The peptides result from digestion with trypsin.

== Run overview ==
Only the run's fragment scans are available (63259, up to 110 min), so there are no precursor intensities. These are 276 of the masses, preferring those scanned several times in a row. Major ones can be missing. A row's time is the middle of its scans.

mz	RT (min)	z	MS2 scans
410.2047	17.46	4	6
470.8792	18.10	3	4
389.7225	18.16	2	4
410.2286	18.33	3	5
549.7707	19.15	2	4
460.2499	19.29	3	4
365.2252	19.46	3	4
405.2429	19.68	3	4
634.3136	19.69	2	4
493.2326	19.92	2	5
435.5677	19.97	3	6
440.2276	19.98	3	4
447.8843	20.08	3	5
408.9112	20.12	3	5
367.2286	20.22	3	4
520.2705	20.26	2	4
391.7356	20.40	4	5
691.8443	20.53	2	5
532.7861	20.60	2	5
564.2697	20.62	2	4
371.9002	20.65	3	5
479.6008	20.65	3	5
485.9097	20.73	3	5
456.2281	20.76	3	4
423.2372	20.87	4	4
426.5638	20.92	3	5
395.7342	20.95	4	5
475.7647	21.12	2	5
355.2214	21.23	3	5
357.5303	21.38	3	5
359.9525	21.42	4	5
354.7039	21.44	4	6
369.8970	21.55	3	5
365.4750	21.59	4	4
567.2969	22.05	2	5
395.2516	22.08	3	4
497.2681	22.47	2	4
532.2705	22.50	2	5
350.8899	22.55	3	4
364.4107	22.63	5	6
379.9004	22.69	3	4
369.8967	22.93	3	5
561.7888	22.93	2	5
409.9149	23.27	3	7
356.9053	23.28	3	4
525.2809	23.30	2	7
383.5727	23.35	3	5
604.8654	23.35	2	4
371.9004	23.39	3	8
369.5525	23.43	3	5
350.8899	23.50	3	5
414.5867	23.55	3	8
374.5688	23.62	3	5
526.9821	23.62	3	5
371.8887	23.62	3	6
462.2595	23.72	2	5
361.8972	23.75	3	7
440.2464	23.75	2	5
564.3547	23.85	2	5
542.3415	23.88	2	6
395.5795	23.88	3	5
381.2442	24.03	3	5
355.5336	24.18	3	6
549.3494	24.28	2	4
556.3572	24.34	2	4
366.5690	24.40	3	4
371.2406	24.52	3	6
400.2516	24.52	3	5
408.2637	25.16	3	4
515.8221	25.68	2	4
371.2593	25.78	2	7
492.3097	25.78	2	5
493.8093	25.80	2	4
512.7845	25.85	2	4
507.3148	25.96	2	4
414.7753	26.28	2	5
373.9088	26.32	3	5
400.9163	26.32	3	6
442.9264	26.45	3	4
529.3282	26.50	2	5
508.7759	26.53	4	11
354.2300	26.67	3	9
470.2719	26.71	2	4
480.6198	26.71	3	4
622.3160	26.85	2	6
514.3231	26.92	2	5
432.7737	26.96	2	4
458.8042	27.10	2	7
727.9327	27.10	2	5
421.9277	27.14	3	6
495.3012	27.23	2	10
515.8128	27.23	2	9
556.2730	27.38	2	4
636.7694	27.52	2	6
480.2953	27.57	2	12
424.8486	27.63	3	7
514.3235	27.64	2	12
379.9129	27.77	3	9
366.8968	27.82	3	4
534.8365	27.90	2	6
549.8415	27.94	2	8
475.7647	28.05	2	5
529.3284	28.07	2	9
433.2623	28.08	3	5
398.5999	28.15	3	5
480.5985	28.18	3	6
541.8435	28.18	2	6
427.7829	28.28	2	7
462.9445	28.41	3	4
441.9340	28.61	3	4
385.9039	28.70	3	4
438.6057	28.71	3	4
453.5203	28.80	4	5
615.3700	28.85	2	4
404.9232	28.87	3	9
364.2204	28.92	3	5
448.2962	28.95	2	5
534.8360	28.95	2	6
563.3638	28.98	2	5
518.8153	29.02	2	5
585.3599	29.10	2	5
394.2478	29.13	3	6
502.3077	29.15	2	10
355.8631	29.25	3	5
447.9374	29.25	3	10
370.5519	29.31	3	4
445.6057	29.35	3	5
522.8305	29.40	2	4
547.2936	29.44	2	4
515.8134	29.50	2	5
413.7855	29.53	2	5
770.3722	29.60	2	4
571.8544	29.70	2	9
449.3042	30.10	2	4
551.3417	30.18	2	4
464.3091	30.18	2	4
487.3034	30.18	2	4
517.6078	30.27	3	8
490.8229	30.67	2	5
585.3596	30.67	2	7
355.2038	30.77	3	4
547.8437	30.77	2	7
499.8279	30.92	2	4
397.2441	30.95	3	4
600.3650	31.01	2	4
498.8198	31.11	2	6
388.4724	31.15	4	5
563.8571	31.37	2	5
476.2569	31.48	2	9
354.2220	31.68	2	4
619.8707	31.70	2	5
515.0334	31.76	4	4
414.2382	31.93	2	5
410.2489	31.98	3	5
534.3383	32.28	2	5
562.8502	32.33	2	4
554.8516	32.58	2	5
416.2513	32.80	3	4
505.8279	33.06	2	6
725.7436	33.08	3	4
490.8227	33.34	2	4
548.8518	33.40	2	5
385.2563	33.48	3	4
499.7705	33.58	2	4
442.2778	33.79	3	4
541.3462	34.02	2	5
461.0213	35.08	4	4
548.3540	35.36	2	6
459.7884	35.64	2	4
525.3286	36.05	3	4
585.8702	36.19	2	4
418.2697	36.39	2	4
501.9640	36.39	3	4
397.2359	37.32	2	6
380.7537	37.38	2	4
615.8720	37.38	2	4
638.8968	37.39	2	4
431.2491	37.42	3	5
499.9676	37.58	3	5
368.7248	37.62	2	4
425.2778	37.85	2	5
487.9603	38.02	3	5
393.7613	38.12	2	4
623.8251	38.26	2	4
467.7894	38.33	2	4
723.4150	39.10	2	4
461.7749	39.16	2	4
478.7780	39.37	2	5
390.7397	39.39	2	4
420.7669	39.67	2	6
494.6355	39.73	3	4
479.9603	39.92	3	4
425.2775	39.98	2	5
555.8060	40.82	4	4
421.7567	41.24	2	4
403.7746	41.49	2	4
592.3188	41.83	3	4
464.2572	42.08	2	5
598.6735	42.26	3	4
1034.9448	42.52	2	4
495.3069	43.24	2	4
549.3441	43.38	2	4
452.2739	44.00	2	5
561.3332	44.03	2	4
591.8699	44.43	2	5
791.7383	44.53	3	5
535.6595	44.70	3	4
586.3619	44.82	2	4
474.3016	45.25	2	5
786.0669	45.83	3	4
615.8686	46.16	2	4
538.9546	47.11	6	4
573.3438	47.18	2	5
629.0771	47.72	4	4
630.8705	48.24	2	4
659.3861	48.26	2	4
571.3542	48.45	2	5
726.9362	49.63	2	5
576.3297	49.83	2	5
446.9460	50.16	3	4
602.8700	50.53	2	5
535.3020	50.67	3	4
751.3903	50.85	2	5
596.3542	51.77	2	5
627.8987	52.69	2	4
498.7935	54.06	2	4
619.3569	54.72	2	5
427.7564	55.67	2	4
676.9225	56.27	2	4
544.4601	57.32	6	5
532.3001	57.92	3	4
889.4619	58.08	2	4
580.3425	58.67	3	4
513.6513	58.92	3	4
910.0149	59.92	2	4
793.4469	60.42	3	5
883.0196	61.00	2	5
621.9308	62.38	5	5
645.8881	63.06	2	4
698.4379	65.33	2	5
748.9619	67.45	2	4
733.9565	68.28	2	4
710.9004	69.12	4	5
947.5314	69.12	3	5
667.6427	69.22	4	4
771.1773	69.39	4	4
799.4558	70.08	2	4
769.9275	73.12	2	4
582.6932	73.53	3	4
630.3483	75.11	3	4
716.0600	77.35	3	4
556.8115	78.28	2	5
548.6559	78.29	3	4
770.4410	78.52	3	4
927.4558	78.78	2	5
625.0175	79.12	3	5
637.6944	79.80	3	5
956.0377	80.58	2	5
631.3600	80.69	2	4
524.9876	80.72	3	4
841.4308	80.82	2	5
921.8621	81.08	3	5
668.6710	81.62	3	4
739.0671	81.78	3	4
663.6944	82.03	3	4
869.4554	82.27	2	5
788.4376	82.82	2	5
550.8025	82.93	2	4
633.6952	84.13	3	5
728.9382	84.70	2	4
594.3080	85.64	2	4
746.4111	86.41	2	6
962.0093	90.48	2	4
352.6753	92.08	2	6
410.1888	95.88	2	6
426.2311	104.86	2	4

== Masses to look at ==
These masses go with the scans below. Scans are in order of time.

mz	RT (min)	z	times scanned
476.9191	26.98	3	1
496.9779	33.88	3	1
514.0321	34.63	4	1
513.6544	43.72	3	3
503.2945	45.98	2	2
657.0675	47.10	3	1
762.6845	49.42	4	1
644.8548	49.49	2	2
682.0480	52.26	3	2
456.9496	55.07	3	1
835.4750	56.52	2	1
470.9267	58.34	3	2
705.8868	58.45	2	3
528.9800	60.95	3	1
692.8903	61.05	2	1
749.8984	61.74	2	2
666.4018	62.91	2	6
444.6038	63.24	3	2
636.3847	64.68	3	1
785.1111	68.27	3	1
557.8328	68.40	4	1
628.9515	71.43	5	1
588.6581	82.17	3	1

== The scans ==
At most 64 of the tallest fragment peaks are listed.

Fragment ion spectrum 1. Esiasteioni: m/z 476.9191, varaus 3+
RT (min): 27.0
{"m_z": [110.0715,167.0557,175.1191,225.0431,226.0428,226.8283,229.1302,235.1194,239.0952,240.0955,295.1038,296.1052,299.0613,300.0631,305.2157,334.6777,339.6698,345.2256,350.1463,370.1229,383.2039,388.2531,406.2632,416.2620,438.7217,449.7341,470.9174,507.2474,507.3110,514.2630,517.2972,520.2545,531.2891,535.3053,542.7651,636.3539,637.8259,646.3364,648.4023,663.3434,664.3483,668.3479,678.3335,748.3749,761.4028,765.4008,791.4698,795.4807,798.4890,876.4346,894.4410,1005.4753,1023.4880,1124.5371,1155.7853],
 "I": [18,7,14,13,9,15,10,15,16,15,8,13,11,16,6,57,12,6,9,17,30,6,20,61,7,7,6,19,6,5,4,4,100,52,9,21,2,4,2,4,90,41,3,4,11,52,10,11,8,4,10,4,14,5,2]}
Fragment matches: y1 +R (175.12); y3 +VA (345.23); y4 +A (416.26); y5 +D (531.29); y6 +H (668.35); y6²⁺ (334.68); y7 +P (765.40); y7²⁺ (383.20); y8 +E (894.44); y9 +E (1023.49); b1 +[TMTpro]-T (406.26); b2 +E (535.31); b3 +E (664.35); b4 +P (761.40); b5²⁺ +H (449.73); b6²⁺ +D (507.25); b7²⁺ +A (542.77); y2-NH3 (229.13); y5-NH3 (514.26); y7-NH3 (748.37); y8-H2O (876.43); y8-H2O²⁺ (438.72); y9-H2O (1005.48); b2-H2O (517.30); b3-H2O (646.34); a2 (507.31); a3 (636.35); precursor-H2O³⁺ (470.92); PH internal (235.12); PHD internal (350.15); PHDAV internal (520.25); imm. H (110.07); cleaved tag (305.22)
Sequences that fit:
- [TMTpro]-TEEPHDAVAR (99%)

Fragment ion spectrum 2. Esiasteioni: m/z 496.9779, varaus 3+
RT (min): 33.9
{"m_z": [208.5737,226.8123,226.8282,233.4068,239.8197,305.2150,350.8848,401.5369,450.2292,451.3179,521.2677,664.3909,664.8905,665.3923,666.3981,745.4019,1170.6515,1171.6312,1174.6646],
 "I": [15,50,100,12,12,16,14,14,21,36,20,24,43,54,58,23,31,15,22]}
Fragment matches: no ion series assigned
Sequences that fit: unassigned

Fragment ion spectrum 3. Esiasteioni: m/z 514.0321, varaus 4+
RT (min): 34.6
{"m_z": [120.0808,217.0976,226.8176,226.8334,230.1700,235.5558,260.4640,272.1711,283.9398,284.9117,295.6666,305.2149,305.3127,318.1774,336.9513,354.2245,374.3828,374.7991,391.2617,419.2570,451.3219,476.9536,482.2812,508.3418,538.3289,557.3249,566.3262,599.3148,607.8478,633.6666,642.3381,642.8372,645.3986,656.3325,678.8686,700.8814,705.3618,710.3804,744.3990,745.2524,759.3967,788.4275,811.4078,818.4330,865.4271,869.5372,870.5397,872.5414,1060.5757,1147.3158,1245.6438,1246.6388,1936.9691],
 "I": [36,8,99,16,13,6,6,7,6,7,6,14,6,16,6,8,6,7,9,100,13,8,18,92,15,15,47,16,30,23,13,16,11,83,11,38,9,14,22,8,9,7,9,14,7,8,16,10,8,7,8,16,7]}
Fragment matches: y1 +K[TMTpro] (451.32); y2 +G (508.34); y3 +H (645.40); y7²⁺ (557.32); y8²⁺ +T (607.85); y10²⁺ +GE (700.88); y11²⁺ +S (744.40); b1 +[TMTpro]-N (419.26); b2 +F (566.33); b4 +SG (710.38); b8²⁺ (599.31); b9²⁺ +N (656.33); a1 (391.26); a2 (538.33); imm. F (120.08); cleaved tag (305.21)
Sequences that fit:
- [TMTpro]-NFSGETTRNPHGK[TMTpro] (99%)

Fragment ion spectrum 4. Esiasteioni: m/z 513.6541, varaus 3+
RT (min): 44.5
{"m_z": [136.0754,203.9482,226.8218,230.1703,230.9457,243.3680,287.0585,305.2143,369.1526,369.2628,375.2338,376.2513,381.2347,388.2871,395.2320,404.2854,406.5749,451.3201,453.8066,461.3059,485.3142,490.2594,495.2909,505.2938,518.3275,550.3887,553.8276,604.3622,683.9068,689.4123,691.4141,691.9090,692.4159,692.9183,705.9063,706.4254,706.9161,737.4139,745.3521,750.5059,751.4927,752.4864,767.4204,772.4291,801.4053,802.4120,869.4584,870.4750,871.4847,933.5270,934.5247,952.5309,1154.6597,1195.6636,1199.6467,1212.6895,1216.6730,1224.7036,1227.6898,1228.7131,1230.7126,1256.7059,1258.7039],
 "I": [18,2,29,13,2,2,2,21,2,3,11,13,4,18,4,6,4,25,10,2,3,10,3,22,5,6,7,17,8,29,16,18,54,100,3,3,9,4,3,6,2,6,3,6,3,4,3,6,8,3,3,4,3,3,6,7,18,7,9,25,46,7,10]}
Fragment matches: y1 +K[TMTpro] (451.32); y2 +V (550.39); y4 +VT (750.51); y5²⁺ +R (453.81); b1 +[TMTpro]-V (404.29); b2 +N (518.33); b4²⁺ +DR (395.23); b6²⁺ +VT (495.29); b4-NH3 (772.43); cleaved tag (305.21)
Sequences that fit:
- [TMTpro]-VNDRVTVK[TMTpro] (90%)

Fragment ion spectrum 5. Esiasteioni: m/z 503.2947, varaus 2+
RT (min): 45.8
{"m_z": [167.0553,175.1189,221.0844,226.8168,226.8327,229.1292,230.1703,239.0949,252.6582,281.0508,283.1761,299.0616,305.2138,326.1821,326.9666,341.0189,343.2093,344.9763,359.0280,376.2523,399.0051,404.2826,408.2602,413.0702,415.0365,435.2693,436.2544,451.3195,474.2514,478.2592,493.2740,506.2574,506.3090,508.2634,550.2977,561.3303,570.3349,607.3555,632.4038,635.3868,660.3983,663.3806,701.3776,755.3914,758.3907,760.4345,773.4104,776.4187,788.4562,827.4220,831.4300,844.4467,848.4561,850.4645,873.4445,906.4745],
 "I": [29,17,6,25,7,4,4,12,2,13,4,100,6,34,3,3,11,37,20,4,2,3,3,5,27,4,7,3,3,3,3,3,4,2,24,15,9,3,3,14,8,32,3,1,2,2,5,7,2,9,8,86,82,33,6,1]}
Fragment matches: y1 +R (175.12); y3 +PA (343.21); y6 +GGL (570.33); b1 +[TMTpro]-M (436.25); b2 +G (493.27); b3 +G (550.30); b4 +L (663.38); b5 +P (760.43); y2-NH3 (229.13); y3-NH3 (326.18); a1 (408.26); a4 (635.39); cleaved tag (305.21)
Sequences that fit:
- [TMTpro]-MGGLPAR (98%)

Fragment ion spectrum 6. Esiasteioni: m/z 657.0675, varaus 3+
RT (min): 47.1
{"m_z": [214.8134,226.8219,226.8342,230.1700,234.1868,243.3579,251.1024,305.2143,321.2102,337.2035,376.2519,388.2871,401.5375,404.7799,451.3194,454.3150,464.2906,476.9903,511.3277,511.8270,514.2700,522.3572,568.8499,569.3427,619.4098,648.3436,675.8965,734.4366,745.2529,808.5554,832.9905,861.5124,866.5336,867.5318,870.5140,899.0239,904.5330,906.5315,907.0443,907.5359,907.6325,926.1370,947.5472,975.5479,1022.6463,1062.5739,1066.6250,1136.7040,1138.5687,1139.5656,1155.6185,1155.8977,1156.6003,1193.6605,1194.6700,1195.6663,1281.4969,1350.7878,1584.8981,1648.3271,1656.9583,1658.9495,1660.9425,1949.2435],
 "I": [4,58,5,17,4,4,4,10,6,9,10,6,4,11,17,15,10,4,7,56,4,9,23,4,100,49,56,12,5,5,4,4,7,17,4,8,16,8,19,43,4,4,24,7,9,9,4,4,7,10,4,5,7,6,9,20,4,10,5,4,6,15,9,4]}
Fragment matches: y1 +K[TMTpro] (451.32); y2 +A (522.36); y3 +P (619.41); y4 +D (734.44); y6 +NV (947.55); y7 +N[Deamidated] (1062.57); b1 +[TMTpro]-A (376.25); b2 +K[TMTpro] (808.56); b2²⁺ (404.78); b3²⁺ +V (454.32); b4 +N[Deamidated] (1022.65); b4²⁺ (511.83); b5²⁺ +N (568.85); b7 +VD (1350.79); b7²⁺ (675.90); cleaved tag (305.21)
Sequences that fit:
- [TMTpro]-AK[TMTpro]VN[Deamidated]NVDPAK[TMTpro] (99%)

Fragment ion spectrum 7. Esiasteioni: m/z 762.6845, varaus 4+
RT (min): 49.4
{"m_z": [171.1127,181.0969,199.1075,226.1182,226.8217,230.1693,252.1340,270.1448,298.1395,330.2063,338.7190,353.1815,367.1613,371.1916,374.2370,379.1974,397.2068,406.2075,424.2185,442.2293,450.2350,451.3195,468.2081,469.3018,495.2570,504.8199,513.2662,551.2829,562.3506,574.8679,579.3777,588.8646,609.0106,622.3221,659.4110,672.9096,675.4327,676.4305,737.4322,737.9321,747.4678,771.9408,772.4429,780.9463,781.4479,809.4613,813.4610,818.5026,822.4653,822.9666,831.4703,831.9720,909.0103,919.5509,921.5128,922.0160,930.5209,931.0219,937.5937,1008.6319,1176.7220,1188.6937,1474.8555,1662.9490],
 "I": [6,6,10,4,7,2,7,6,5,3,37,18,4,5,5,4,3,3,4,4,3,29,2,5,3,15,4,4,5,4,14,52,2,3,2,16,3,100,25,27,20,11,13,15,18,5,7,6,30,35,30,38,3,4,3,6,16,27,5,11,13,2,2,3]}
Fragment matches: y1 +K[TMTpro] (451.32); y2 +Q (579.38); y3 +P (676.43); y3²⁺ (338.72); y4 +A (747.47); y4²⁺ (374.24); y5 +A (818.50); y6 +T (919.55); y9 +PTA (1188.69); b3 +[TMTpro]-K[TMTpro]AE (937.59); b3²⁺ (469.30); b4 +A (1008.63); b4²⁺ (504.82); b6 +PA (1176.72); b6²⁺ (588.86); b8²⁺ +PA (672.91); b9²⁺ +E (737.43); b10²⁺ +S (780.95); b11²⁺ +T (831.47); b13²⁺ +PT (930.52); y2-NH3 (562.35); y3-NH3²⁺ (330.21); b10-H2O²⁺ (771.94); b11-H2O²⁺ (822.47); b13-H2O²⁺ (921.51); b13-NH3²⁺ (922.02); TP-CO internal (171.11); TP-H2O internal (181.10); TP internal (199.11); PQ internal (226.12); PTA-H2O internal (252.13); PTA internal (270.14); EAP internal (298.14); TPTA internal (371.19); TPTP internal (397.21); PTATA internal (442.23); PTATAA internal (513.27); b9²⁺ M+1 (737.93); b10-H2O²⁺ M+1 (772.44); b10²⁺ M+1 (781.45); b11-H2O²⁺ M+1 (822.97); b11²⁺ M+1 (831.97); b13²⁺ M+1 (931.02)
Sequences that fit:
- [TMTpro]-K[TMTpro]AEAPAPAESTPTPTATAAPQK[TMTpro] (99%)

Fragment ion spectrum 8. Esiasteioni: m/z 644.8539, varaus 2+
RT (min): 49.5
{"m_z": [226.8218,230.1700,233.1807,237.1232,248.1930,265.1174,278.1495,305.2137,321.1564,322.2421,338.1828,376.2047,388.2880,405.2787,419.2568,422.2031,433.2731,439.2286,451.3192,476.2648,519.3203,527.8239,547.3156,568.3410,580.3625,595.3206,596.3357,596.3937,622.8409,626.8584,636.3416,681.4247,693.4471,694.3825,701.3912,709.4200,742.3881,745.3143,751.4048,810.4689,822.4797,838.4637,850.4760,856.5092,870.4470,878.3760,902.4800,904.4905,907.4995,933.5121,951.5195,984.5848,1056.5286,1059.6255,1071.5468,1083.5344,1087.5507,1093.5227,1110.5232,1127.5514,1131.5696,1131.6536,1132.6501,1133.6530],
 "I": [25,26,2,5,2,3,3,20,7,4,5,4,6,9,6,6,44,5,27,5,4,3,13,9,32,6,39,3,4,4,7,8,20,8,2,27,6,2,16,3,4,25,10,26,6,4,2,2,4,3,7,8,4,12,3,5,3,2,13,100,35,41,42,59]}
Fragment matches: y2 +YR (338.18); y3 +T (439.23); y5 +GV (595.32); y6 +F (742.39); y7 +Q (870.45); b1 +[TMTpro]-N (419.26); b2 +Q (547.32); b3 +F (694.38); b4 +G (751.40); b5 +V (850.48); b6 +T (951.52); y2-NH3 (321.16); y3-NH3 (422.20); b6-H2O (933.51); a2 (519.32); a5 (822.48); precursor-NH3²⁺ (636.34); cleaved tag (305.21)
Sequences that fit:
- [TMTpro]-NQFGVTYR (90%)

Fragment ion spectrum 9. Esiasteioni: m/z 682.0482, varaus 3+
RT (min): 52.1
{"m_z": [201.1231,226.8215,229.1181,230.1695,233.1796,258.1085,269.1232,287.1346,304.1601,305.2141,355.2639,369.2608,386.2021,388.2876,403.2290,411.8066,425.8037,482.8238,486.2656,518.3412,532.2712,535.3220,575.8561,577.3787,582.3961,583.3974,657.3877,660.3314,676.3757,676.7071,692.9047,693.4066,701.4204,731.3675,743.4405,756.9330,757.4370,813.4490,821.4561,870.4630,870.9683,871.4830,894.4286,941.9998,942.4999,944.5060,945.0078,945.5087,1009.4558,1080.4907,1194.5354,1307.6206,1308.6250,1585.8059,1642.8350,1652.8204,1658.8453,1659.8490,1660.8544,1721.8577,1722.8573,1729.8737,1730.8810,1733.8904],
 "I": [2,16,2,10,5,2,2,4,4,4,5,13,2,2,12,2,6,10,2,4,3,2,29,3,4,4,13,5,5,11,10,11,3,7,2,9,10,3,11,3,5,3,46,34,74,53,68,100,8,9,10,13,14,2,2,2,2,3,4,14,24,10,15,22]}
Fragment matches: y2 +ER (304.16); y3 +V (403.23); y4 +E (532.27); y5 +Q (660.33); y6 +A (731.37); y7 +Y (894.43); y8 +D (1009.46); y9 +A (1080.49); y10 +N (1194.54); y11 +L (1307.62); b1²⁺ +[TMTpro]-K[TMTpro] (369.26); b2²⁺ +L (425.80); b3²⁺ +N (482.82); b4²⁺ +A (518.34); b5²⁺ +D (575.86); b6²⁺ +Y (657.39); b7²⁺ +A (692.90); b8²⁺ +Q (756.93); b9²⁺ +E (821.46); y2-NH3 (287.13); y3-NH3 (386.20); precursor-NH3³⁺ (676.38); cleaved tag (305.21); precursor-NH3³⁺ M+1 (676.71); b7²⁺ M+1 (693.41); b8²⁺ M+1 (757.44); y11 M+1 (1308.63)
Sequences that fit:
- [TMTpro]-K[TMTpro]LNADYAQEVER (99%)

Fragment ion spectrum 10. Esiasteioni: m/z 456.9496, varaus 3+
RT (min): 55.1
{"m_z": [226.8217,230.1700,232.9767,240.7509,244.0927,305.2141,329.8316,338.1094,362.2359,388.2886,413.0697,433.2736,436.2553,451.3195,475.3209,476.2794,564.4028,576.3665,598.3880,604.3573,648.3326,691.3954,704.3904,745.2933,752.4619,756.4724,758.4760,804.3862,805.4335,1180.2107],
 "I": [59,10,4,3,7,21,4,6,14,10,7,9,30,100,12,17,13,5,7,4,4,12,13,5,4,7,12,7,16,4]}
Fragment matches: y1 +K[TMTpro] (451.32); y2 +I (564.40); b1 +[TMTpro]-G (362.24); b2 +L (475.32); b3 +T (576.37); b4 +D (691.40); b5 +N (805.43); cleaved tag (305.21)
Sequences that fit:
- [TMTpro]-GLTDNIK[TMTpro] (95%)

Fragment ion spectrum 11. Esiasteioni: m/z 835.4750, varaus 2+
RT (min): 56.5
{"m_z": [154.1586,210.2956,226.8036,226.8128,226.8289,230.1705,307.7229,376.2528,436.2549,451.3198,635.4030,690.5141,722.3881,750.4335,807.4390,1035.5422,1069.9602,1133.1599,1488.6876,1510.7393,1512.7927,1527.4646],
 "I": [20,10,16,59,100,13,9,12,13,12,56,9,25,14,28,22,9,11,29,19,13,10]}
Fragment matches: y1 +K[TMTpro] (451.32); y3 +PS (635.40); y4 +D (750.43); b1 +[TMTpro]-A (376.25); b5 (807.44); b7 +ID (1035.54)
Sequences that fit:
- [TMTpro]-ATAMQIDPSK[TMTpro] (99%)

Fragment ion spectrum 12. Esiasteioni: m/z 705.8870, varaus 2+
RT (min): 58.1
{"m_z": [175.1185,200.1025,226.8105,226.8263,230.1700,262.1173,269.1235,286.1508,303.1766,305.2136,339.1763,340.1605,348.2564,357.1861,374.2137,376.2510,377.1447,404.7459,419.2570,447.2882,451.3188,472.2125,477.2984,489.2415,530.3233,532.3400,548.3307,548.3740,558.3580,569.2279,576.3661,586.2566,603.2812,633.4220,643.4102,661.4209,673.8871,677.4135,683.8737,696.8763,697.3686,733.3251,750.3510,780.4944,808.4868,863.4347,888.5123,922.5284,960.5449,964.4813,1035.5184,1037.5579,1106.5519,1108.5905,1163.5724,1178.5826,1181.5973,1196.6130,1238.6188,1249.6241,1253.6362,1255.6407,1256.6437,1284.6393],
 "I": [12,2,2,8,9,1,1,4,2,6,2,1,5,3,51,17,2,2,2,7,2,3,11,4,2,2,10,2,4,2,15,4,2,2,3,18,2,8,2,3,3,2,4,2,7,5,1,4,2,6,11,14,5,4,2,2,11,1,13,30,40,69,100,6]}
Fragment matches: y1 +R (175.12); y2 +Q (303.18); y3 +A (374.21); y4 +D (489.24); y5 +N (603.28); y6 +F (750.35); y7 +L (863.43); y8 +T (964.48); y9 +A (1035.52); b1 +[TMTpro]-A (376.25); b2 +A (447.29); b3 +T (548.33); b4 +L (661.42); b5 +F (808.49); b6 +N (922.53); b7 +D (1037.56); b8 +A (1108.59); y2-NH3 (286.15); y3-NH3 (357.19); y4-NH3 (472.21); y5-NH3 (586.26); y6-NH3 (733.33); b3-H2O (530.32); b4-H2O (643.41); a1 (348.26); a4 (633.42); a5 (780.49); precursor-H2O²⁺ (696.88); precursor-NH3²⁺ (697.37); FND internal (377.14); cleaved tag (305.21)
Sequences that fit:
- [TMTpro]-AATLFNDAQR (99%)

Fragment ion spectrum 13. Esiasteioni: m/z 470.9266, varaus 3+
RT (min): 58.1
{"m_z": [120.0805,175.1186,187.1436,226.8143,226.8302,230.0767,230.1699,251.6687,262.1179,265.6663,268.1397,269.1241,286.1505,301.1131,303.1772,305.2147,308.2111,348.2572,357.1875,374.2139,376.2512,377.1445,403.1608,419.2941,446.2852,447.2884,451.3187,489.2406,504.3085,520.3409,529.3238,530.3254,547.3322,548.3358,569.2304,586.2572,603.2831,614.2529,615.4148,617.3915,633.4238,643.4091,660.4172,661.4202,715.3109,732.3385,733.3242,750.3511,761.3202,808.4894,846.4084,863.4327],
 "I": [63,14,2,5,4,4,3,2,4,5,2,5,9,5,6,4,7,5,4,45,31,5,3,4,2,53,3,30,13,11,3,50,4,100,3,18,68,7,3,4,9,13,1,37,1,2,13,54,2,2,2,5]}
Same neutral mass as scan 12, in a different charge state and at about the same time. The peaks in common include that scan's b5, y1, y2, y3, y4, y5, y6 and y7.
Fragment matches: y1 +R (175.12); y2 +Q (303.18); y3 +A (374.21); y4 +D (489.24); y5 +N (603.28); y6 +F (750.35); y7 +L (863.43); b1 +[TMTpro]-A (376.25); b2 +A (447.29); b3 +T (548.34); b4 +L (661.42); b5 +F (808.49); y2-NH3 (286.15); y3-NH3 (357.19); y5-NH3 (586.26); y6-H2O (732.34); y6-NH3 (733.32); y7-NH3 (846.41); b3-H2O (530.33); b4-H2O (643.41); a1 (348.26); a2 (419.29); a3 (520.34); a4 (633.42); ND internal (230.08); FN internal (262.12); NDA internal (301.11); FND internal (377.14); imm. F (120.08); cleaved tag (305.21)
Sequences that fit:
- [TMTpro]-AATLFNDAQR (99%)

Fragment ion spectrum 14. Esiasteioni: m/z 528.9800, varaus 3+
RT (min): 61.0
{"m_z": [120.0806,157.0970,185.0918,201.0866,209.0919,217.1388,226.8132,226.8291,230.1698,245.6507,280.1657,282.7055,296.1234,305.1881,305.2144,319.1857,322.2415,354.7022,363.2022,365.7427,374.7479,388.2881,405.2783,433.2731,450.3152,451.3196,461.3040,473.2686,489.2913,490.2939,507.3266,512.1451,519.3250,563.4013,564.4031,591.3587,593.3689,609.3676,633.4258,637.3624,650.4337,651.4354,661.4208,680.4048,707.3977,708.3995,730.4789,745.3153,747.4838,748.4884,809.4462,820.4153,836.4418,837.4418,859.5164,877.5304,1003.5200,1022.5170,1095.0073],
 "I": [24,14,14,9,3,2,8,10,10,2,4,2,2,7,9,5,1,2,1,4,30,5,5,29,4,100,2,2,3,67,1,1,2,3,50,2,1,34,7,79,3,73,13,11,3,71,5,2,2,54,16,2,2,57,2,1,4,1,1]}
Fragment matches: y1 +K[TMTpro] (451.32); y2 +L (564.40); y2²⁺ (282.71); y3 +S (651.44); y4 +P (748.49); y4²⁺ (374.75); y5 +E (877.53); b1 +[TMTpro]-Q (433.27); b2 +G (490.29); b3 +F (637.36); b4 +A (708.40); b5 +E (837.44); y3-H2O (633.43); y4-H2O (730.48); y4-H2O²⁺ (365.74); y5-H2O (859.52); b2-NH3 (473.27); b5-NH3 (820.42); b7-H2O (1003.52); a1 (405.28); a3 (609.37); a4 (680.40); a5 (809.45); PS-CO internal (157.10); PS internal (185.09); AE internal (201.09); imm. F (120.08); cleaved tag (305.21)
Sequences that fit:
- [TMTpro]-QGFAEPSLK[TMTpro] (99%)

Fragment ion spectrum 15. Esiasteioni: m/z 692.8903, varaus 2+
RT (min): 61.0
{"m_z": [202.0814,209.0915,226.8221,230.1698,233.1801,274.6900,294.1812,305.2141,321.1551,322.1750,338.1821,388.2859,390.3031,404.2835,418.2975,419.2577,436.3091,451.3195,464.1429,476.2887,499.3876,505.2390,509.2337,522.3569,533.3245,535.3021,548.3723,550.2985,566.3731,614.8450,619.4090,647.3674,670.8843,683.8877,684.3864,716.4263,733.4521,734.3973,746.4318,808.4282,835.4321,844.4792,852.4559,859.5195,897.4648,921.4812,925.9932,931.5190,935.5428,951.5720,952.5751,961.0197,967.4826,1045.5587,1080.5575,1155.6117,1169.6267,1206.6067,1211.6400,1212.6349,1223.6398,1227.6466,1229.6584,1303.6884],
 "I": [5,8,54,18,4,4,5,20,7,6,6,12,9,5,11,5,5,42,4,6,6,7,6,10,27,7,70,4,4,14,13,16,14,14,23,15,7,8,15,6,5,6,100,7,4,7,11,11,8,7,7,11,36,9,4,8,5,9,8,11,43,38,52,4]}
Fragment matches: y2 +YR (338.18); y7 (852.46); y8 +N[Deamidated] (967.48); b1 +[TMTpro]-L (418.30); b2 +N[Deamidated] (533.32); b3 +N (647.37); b4 +V (746.43); b5 +I (859.52); y2-NH3 (321.16); y4-NH3 (509.23); y7-NH3 (835.43); a1 (390.30); precursor-H2O²⁺ (683.89); cleaved tag (305.21); precursor-H2O²⁺ M+1 (684.39)
Sequences that fit:
- [TMTpro]-LN[Deamidated]NVISTYR (99%)

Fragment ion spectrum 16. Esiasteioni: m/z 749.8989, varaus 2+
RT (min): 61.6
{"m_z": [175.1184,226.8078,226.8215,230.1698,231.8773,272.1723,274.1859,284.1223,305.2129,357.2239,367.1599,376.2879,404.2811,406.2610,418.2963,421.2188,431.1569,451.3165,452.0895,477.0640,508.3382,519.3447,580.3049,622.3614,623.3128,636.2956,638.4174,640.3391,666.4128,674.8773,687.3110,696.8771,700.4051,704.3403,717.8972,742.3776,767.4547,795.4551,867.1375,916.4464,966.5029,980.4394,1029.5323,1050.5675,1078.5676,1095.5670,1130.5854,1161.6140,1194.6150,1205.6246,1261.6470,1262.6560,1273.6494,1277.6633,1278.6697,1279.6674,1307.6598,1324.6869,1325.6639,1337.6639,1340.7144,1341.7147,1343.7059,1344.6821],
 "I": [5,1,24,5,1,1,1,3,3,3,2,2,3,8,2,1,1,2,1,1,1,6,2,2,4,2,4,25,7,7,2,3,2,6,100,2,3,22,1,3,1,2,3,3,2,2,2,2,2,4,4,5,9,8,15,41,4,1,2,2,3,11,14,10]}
Fragment matches: y1 +R (175.12); y2 +V (274.19); y3 +M[Oxidation] (421.22); y6 +PGE (704.34); y8 +FE (980.44); b1 +[TMTpro]-T (406.26); b2 +L (519.34); b3 +F (666.41); b4 +E (795.46); b7 +PGE (1078.57); b9 +M[Oxidation]V (1324.69); y3-CH4SO (357.22); y6-CH4SO (640.34); y6-NH3 (687.31); y8-CH4SO (916.45); y9-CH4SO (1029.53); b8-CH4SO (1161.61); a3 (638.42); a4 (767.45); precursor-CH4SO²⁺ (717.90); cleaved tag (305.21)
Sequences that fit:
- [TMTpro]-TLFEPGEM[Oxidation]VR (99%)

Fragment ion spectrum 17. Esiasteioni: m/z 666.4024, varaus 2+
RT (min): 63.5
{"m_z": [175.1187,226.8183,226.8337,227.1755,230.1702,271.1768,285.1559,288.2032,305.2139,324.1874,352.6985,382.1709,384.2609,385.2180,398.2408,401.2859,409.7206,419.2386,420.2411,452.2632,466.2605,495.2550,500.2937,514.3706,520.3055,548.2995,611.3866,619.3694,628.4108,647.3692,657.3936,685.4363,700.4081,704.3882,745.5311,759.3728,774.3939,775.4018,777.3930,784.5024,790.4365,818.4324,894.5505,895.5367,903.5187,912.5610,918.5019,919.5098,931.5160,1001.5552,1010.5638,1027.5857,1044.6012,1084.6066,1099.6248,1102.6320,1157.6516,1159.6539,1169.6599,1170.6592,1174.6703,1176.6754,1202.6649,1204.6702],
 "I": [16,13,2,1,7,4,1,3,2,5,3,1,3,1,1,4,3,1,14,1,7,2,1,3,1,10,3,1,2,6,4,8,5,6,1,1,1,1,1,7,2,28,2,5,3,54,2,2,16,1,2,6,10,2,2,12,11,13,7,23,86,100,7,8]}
Fragment matches: y1 +R (175.12); y2 +I (288.20); y3 +L (401.29); y4 +I (514.37); y5 +N (628.41); y6 +G (685.44); y7 +V (784.50); y8 +Q (912.56); b1 +[TMTpro]-D (420.24); b2 +Q (548.30); b3 +V (647.37); b4 +G (704.39); b5 +N (818.43); b6 +I (931.52); b7 +L (1044.60); y2-NH3 (271.18); y3-NH3 (384.26); y5-NH3 (611.39); y8-NH3 (895.54); a2 (520.31); a3 (619.37); a5 (790.44); a6 (903.52); precursor-H2O²⁺ (657.39); QVG internal (285.16); GNIL internal (398.24); cleaved tag (305.21)
Sequences that fit:
- [TMTpro]-DQVGNILIR (99%)

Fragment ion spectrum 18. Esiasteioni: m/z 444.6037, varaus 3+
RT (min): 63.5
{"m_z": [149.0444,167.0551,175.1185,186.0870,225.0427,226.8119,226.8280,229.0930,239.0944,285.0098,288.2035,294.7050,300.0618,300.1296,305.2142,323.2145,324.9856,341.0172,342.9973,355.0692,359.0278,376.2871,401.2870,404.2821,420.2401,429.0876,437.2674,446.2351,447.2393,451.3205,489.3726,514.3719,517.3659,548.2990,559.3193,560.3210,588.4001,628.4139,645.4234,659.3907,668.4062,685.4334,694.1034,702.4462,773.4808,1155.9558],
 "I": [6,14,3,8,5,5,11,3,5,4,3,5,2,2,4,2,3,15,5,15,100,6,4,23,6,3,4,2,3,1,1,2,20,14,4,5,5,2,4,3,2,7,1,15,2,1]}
The same neutral mass as scan 17, at another charge and at about the same time. The peaks in common include that scan's b1, b2, y1, y2, y3, y4, y5 and y6.
Fragment matches: y1 +R (175.12); y2 +I (288.20); y3 +L (401.29); y4 +I (514.37); y5 +N (628.41); y6 +G (685.43); b1 +[TMTpro]-D (420.24); b2 +Q (548.30); y6-NH3 (668.41); cleaved tag (305.21)
Sequences that fit:
- [TMTpro]-DQVGNILIR (90%)

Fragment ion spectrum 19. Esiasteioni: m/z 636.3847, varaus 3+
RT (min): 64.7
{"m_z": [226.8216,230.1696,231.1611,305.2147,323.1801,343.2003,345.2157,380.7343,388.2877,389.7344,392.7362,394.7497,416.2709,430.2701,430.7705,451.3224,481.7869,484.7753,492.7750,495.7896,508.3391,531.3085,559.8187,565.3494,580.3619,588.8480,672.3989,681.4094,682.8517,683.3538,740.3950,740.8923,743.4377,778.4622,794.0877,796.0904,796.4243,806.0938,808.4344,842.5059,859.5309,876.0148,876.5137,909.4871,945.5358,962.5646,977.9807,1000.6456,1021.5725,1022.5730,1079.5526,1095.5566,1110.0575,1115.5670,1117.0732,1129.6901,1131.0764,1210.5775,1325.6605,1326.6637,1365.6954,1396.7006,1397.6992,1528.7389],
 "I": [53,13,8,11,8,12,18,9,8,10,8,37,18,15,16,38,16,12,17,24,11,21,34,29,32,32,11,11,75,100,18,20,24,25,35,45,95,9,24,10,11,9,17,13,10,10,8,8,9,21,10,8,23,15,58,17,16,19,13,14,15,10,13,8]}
Fragment matches: y1 +K[TMTpro] (451.32); y2 +E (580.36); y3 +T (681.41); y4 +P (778.46); y4²⁺ (389.73); b1²⁺ +[TMTpro]-R (231.16); b4²⁺ +LVD (394.75); b6 +IV (1000.65); b7 +E (1129.69); b7²⁺ (565.35); cleaved tag (305.21)
Sequences that fit:
- [TMTpro]-RLVDIVEPTEK[TMTpro] (98%)

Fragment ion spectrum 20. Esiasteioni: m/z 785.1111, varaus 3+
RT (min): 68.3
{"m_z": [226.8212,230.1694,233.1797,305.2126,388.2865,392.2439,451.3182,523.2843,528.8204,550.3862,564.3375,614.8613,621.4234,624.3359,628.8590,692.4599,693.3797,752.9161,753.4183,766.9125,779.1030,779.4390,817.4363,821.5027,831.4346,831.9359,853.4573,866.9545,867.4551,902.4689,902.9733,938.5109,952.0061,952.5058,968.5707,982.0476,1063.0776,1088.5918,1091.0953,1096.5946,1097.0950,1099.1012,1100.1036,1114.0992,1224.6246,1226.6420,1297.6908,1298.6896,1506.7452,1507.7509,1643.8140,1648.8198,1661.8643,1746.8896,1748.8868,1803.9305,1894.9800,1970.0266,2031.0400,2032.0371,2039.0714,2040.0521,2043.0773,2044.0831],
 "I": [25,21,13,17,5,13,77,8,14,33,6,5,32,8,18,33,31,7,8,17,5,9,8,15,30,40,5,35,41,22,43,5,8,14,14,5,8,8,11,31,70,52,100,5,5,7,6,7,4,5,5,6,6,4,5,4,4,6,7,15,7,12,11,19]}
Fragment matches: y1 +K[TMTpro] (451.32); y2 +V (550.39); y3 +A (621.42); y4 +A (692.46); y5 +E (821.50); y6 +F (968.57); y9 +AEE (1297.69); b1 +[TMTpro]-S (392.24); b2 +M (523.28); b3 +T (624.34); b4²⁺ +K[TMTpro] (528.82); b5²⁺ +A (564.34); b6²⁺ +E (628.86); b7²⁺ +E (693.38); b8²⁺ +F (766.91); b9 +E (1661.86); b9²⁺ (831.43); b10²⁺ +A (866.95); b11 +A (1803.93); b11²⁺ (902.47); b12²⁺ +V (952.01); precursor-H2O³⁺ (779.10); precursor-NH3³⁺ (779.44); cleaved tag (305.21); b9²⁺ M+1 (831.94); b10²⁺ M+1 (867.46); b11²⁺ M+1 (902.97); b12²⁺ M+1 (952.51); y9 M+1 (1298.69)
Sequences that fit:
- [TMTpro]-SMTK[TMTpro]AEEFEAAVK[TMTpro] (99%)

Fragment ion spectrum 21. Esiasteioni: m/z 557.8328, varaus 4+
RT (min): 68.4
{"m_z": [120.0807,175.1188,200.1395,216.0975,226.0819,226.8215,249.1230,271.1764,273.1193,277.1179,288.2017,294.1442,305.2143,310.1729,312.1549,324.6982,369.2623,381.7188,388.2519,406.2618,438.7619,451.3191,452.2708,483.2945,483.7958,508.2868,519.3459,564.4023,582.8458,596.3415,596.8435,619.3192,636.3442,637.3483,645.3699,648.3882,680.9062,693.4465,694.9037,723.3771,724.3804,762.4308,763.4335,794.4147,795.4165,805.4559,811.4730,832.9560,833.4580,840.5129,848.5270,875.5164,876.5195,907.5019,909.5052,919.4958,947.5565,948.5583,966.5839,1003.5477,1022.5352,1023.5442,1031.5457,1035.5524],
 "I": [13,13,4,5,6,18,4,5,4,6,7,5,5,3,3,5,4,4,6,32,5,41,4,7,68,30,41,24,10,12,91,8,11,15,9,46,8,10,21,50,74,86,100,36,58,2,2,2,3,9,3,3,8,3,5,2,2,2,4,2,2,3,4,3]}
Fragment matches: y1 +K[TMTpro] (451.32); y2 +I (564.40); y3 +E (693.45); y4 +F (840.51); b1²⁺ +[TMTpro]-K[TMTpro] (369.26); b3 +ND (966.58); b3²⁺ (483.80); b5²⁺ +PE (596.84); b6²⁺ +P (645.37); b7²⁺ +V (694.90); b9²⁺ +FE (832.96); imm. F (120.08); cleaved tag (305.21); b9²⁺ M+1 (833.46)
Sequences that fit:
- [TMTpro]-K[TMTpro]NDPEPVFEIK[TMTpro] (99%)
Another precursor seems to contribute: [TMTpro]-TLENLASQGYIR [z=3] - y1 (175.12); y2 (288.20); y4 (508.29); b2 (519.35); y5 (636.34); b3 (648.39); y6 (723.38); b4 (762.43); y7 (794.41); b5 (875.52); y8 (907.50)

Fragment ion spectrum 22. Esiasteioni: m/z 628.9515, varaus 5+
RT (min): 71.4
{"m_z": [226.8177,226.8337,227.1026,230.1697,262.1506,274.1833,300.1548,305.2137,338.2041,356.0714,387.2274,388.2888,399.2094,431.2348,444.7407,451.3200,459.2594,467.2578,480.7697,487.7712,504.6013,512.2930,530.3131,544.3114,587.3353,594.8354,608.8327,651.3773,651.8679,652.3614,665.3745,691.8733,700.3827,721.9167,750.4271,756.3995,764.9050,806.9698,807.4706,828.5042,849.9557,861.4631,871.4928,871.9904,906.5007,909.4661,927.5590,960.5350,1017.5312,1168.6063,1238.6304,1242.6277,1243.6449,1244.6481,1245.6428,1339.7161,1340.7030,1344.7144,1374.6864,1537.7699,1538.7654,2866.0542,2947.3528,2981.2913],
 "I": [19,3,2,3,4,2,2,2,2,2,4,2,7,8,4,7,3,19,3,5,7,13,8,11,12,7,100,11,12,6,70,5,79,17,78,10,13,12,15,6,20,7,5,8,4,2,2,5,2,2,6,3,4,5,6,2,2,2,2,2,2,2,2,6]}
Fragment matches: y2 +SR (262.15); y3 +H (399.21); y4 +I (512.29); y6²⁺ +K[TMTpro]D (530.31); y7²⁺ +N (587.34); y9²⁺ +PE (700.38); y9³⁺ (467.26); y10²⁺ +E (764.91); y12²⁺ +GL (849.96); y13²⁺ +L (906.50); b6²⁺ (459.26); b7²⁺ +G (487.77); b8²⁺ +I (544.31); b9²⁺ +E (608.83); b10²⁺ +L (665.37); b11²⁺ +L (721.92); b12²⁺ +G (750.43); b13²⁺ +L (806.97); b14²⁺ +E (871.49); b21³⁺ (960.54); y9-NH3²⁺ (691.87); EP internal (227.10); GIE internal (300.15); cleaved tag (305.21); b13²⁺ M+1 (807.47); b14²⁺ M+1 (871.99)
Sequences that fit:
- [TMTpro]-GGNIRDGIELLGLEPENK[TMTpro]DIHSR (99%)

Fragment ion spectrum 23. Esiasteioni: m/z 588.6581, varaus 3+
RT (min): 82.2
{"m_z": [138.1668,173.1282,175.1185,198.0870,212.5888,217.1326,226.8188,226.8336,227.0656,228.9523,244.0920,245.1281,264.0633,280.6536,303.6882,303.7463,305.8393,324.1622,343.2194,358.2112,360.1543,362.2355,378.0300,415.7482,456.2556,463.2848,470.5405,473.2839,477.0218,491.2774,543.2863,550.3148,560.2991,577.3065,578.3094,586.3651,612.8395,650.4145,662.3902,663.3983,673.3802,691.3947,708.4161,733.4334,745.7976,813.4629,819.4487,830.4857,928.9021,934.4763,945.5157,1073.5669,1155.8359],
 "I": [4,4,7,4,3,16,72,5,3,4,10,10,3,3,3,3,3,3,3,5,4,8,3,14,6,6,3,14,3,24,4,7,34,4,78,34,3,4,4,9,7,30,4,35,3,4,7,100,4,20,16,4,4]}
Fragment matches: y1 +R (175.12); y4 +NAL (473.28); y5 +L (586.37); y6 +F (733.43); y7 +P (830.49); y7²⁺ (415.75); y8 +D (945.52); y9 +Q (1073.57); b1 +[TMTpro]-G (362.24); b2 +Q[Deamidated] (491.28); b3 +S (578.31); b4 +L (691.39); b5 +Q (819.45); b6 +D (934.48); y4-NH3 (456.26); y7-NH3 (813.46); b3-H2O (560.30); b4-H2O (673.38); a2 (463.28); a3 (550.31); a4 (663.40); PF-CO internal (217.13); QD internal (244.09); PF internal (245.13); PFL internal (358.21); DPF internal (360.15)
Sequences that fit:
- [TMTpro]-GQ[Deamidated]SLQDPFLNALR (99%)

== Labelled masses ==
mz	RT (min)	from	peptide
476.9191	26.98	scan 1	[TMTpro]-TEEPHDAVAR
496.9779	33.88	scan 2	no label
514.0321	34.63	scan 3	[TMTpro]-NFSGETTRNPHGK[TMTpro]
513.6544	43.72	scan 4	[TMTpro]-VNDRVTVK[TMTpro]
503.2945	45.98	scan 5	[TMTpro]-MGGLPAR
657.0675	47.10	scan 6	[TMTpro]-AK[TMTpro]VN[Deamidated]NVDPAK[TMTpro]
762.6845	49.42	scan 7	[TMTpro]-K[TMTpro]AEAPAPAESTPTPTATAAPQK[TMTpro]
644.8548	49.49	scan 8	[TMTpro]-NQFGVTYR
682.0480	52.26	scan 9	[TMTpro]-K[TMTpro]LNADYAQEVER
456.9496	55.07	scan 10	[TMTpro]-GLTDNIK[TMTpro]
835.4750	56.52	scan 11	[TMTpro]-ATAMQIDPSK[TMTpro]
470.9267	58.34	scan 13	[TMTpro]-AATLFNDAQR
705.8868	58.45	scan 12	[TMTpro]-AATLFNDAQR
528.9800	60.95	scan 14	[TMTpro]-QGFAEPSLK[TMTpro]
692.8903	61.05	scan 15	[TMTpro]-LN[Deamidated]NVISTYR
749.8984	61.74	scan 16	[TMTpro]-TLFEPGEM[Oxidation]VR
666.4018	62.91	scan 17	[TMTpro]-DQVGNILIR
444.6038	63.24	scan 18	[TMTpro]-DQVGNILIR
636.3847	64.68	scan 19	[TMTpro]-RLVDIVEPTEK[TMTpro]
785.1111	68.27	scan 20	[TMTpro]-SMTK[TMTpro]AEEFEAAVK[TMTpro]
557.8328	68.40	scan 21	[TMTpro]-K[TMTpro]NDPEPVFEIK[TMTpro]
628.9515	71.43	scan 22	[TMTpro]-GGNIRDGIELLGLEPENK[TMTpro]DIHSR
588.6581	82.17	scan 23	[TMTpro]-GQ[Deamidated]SLQDPFLNALR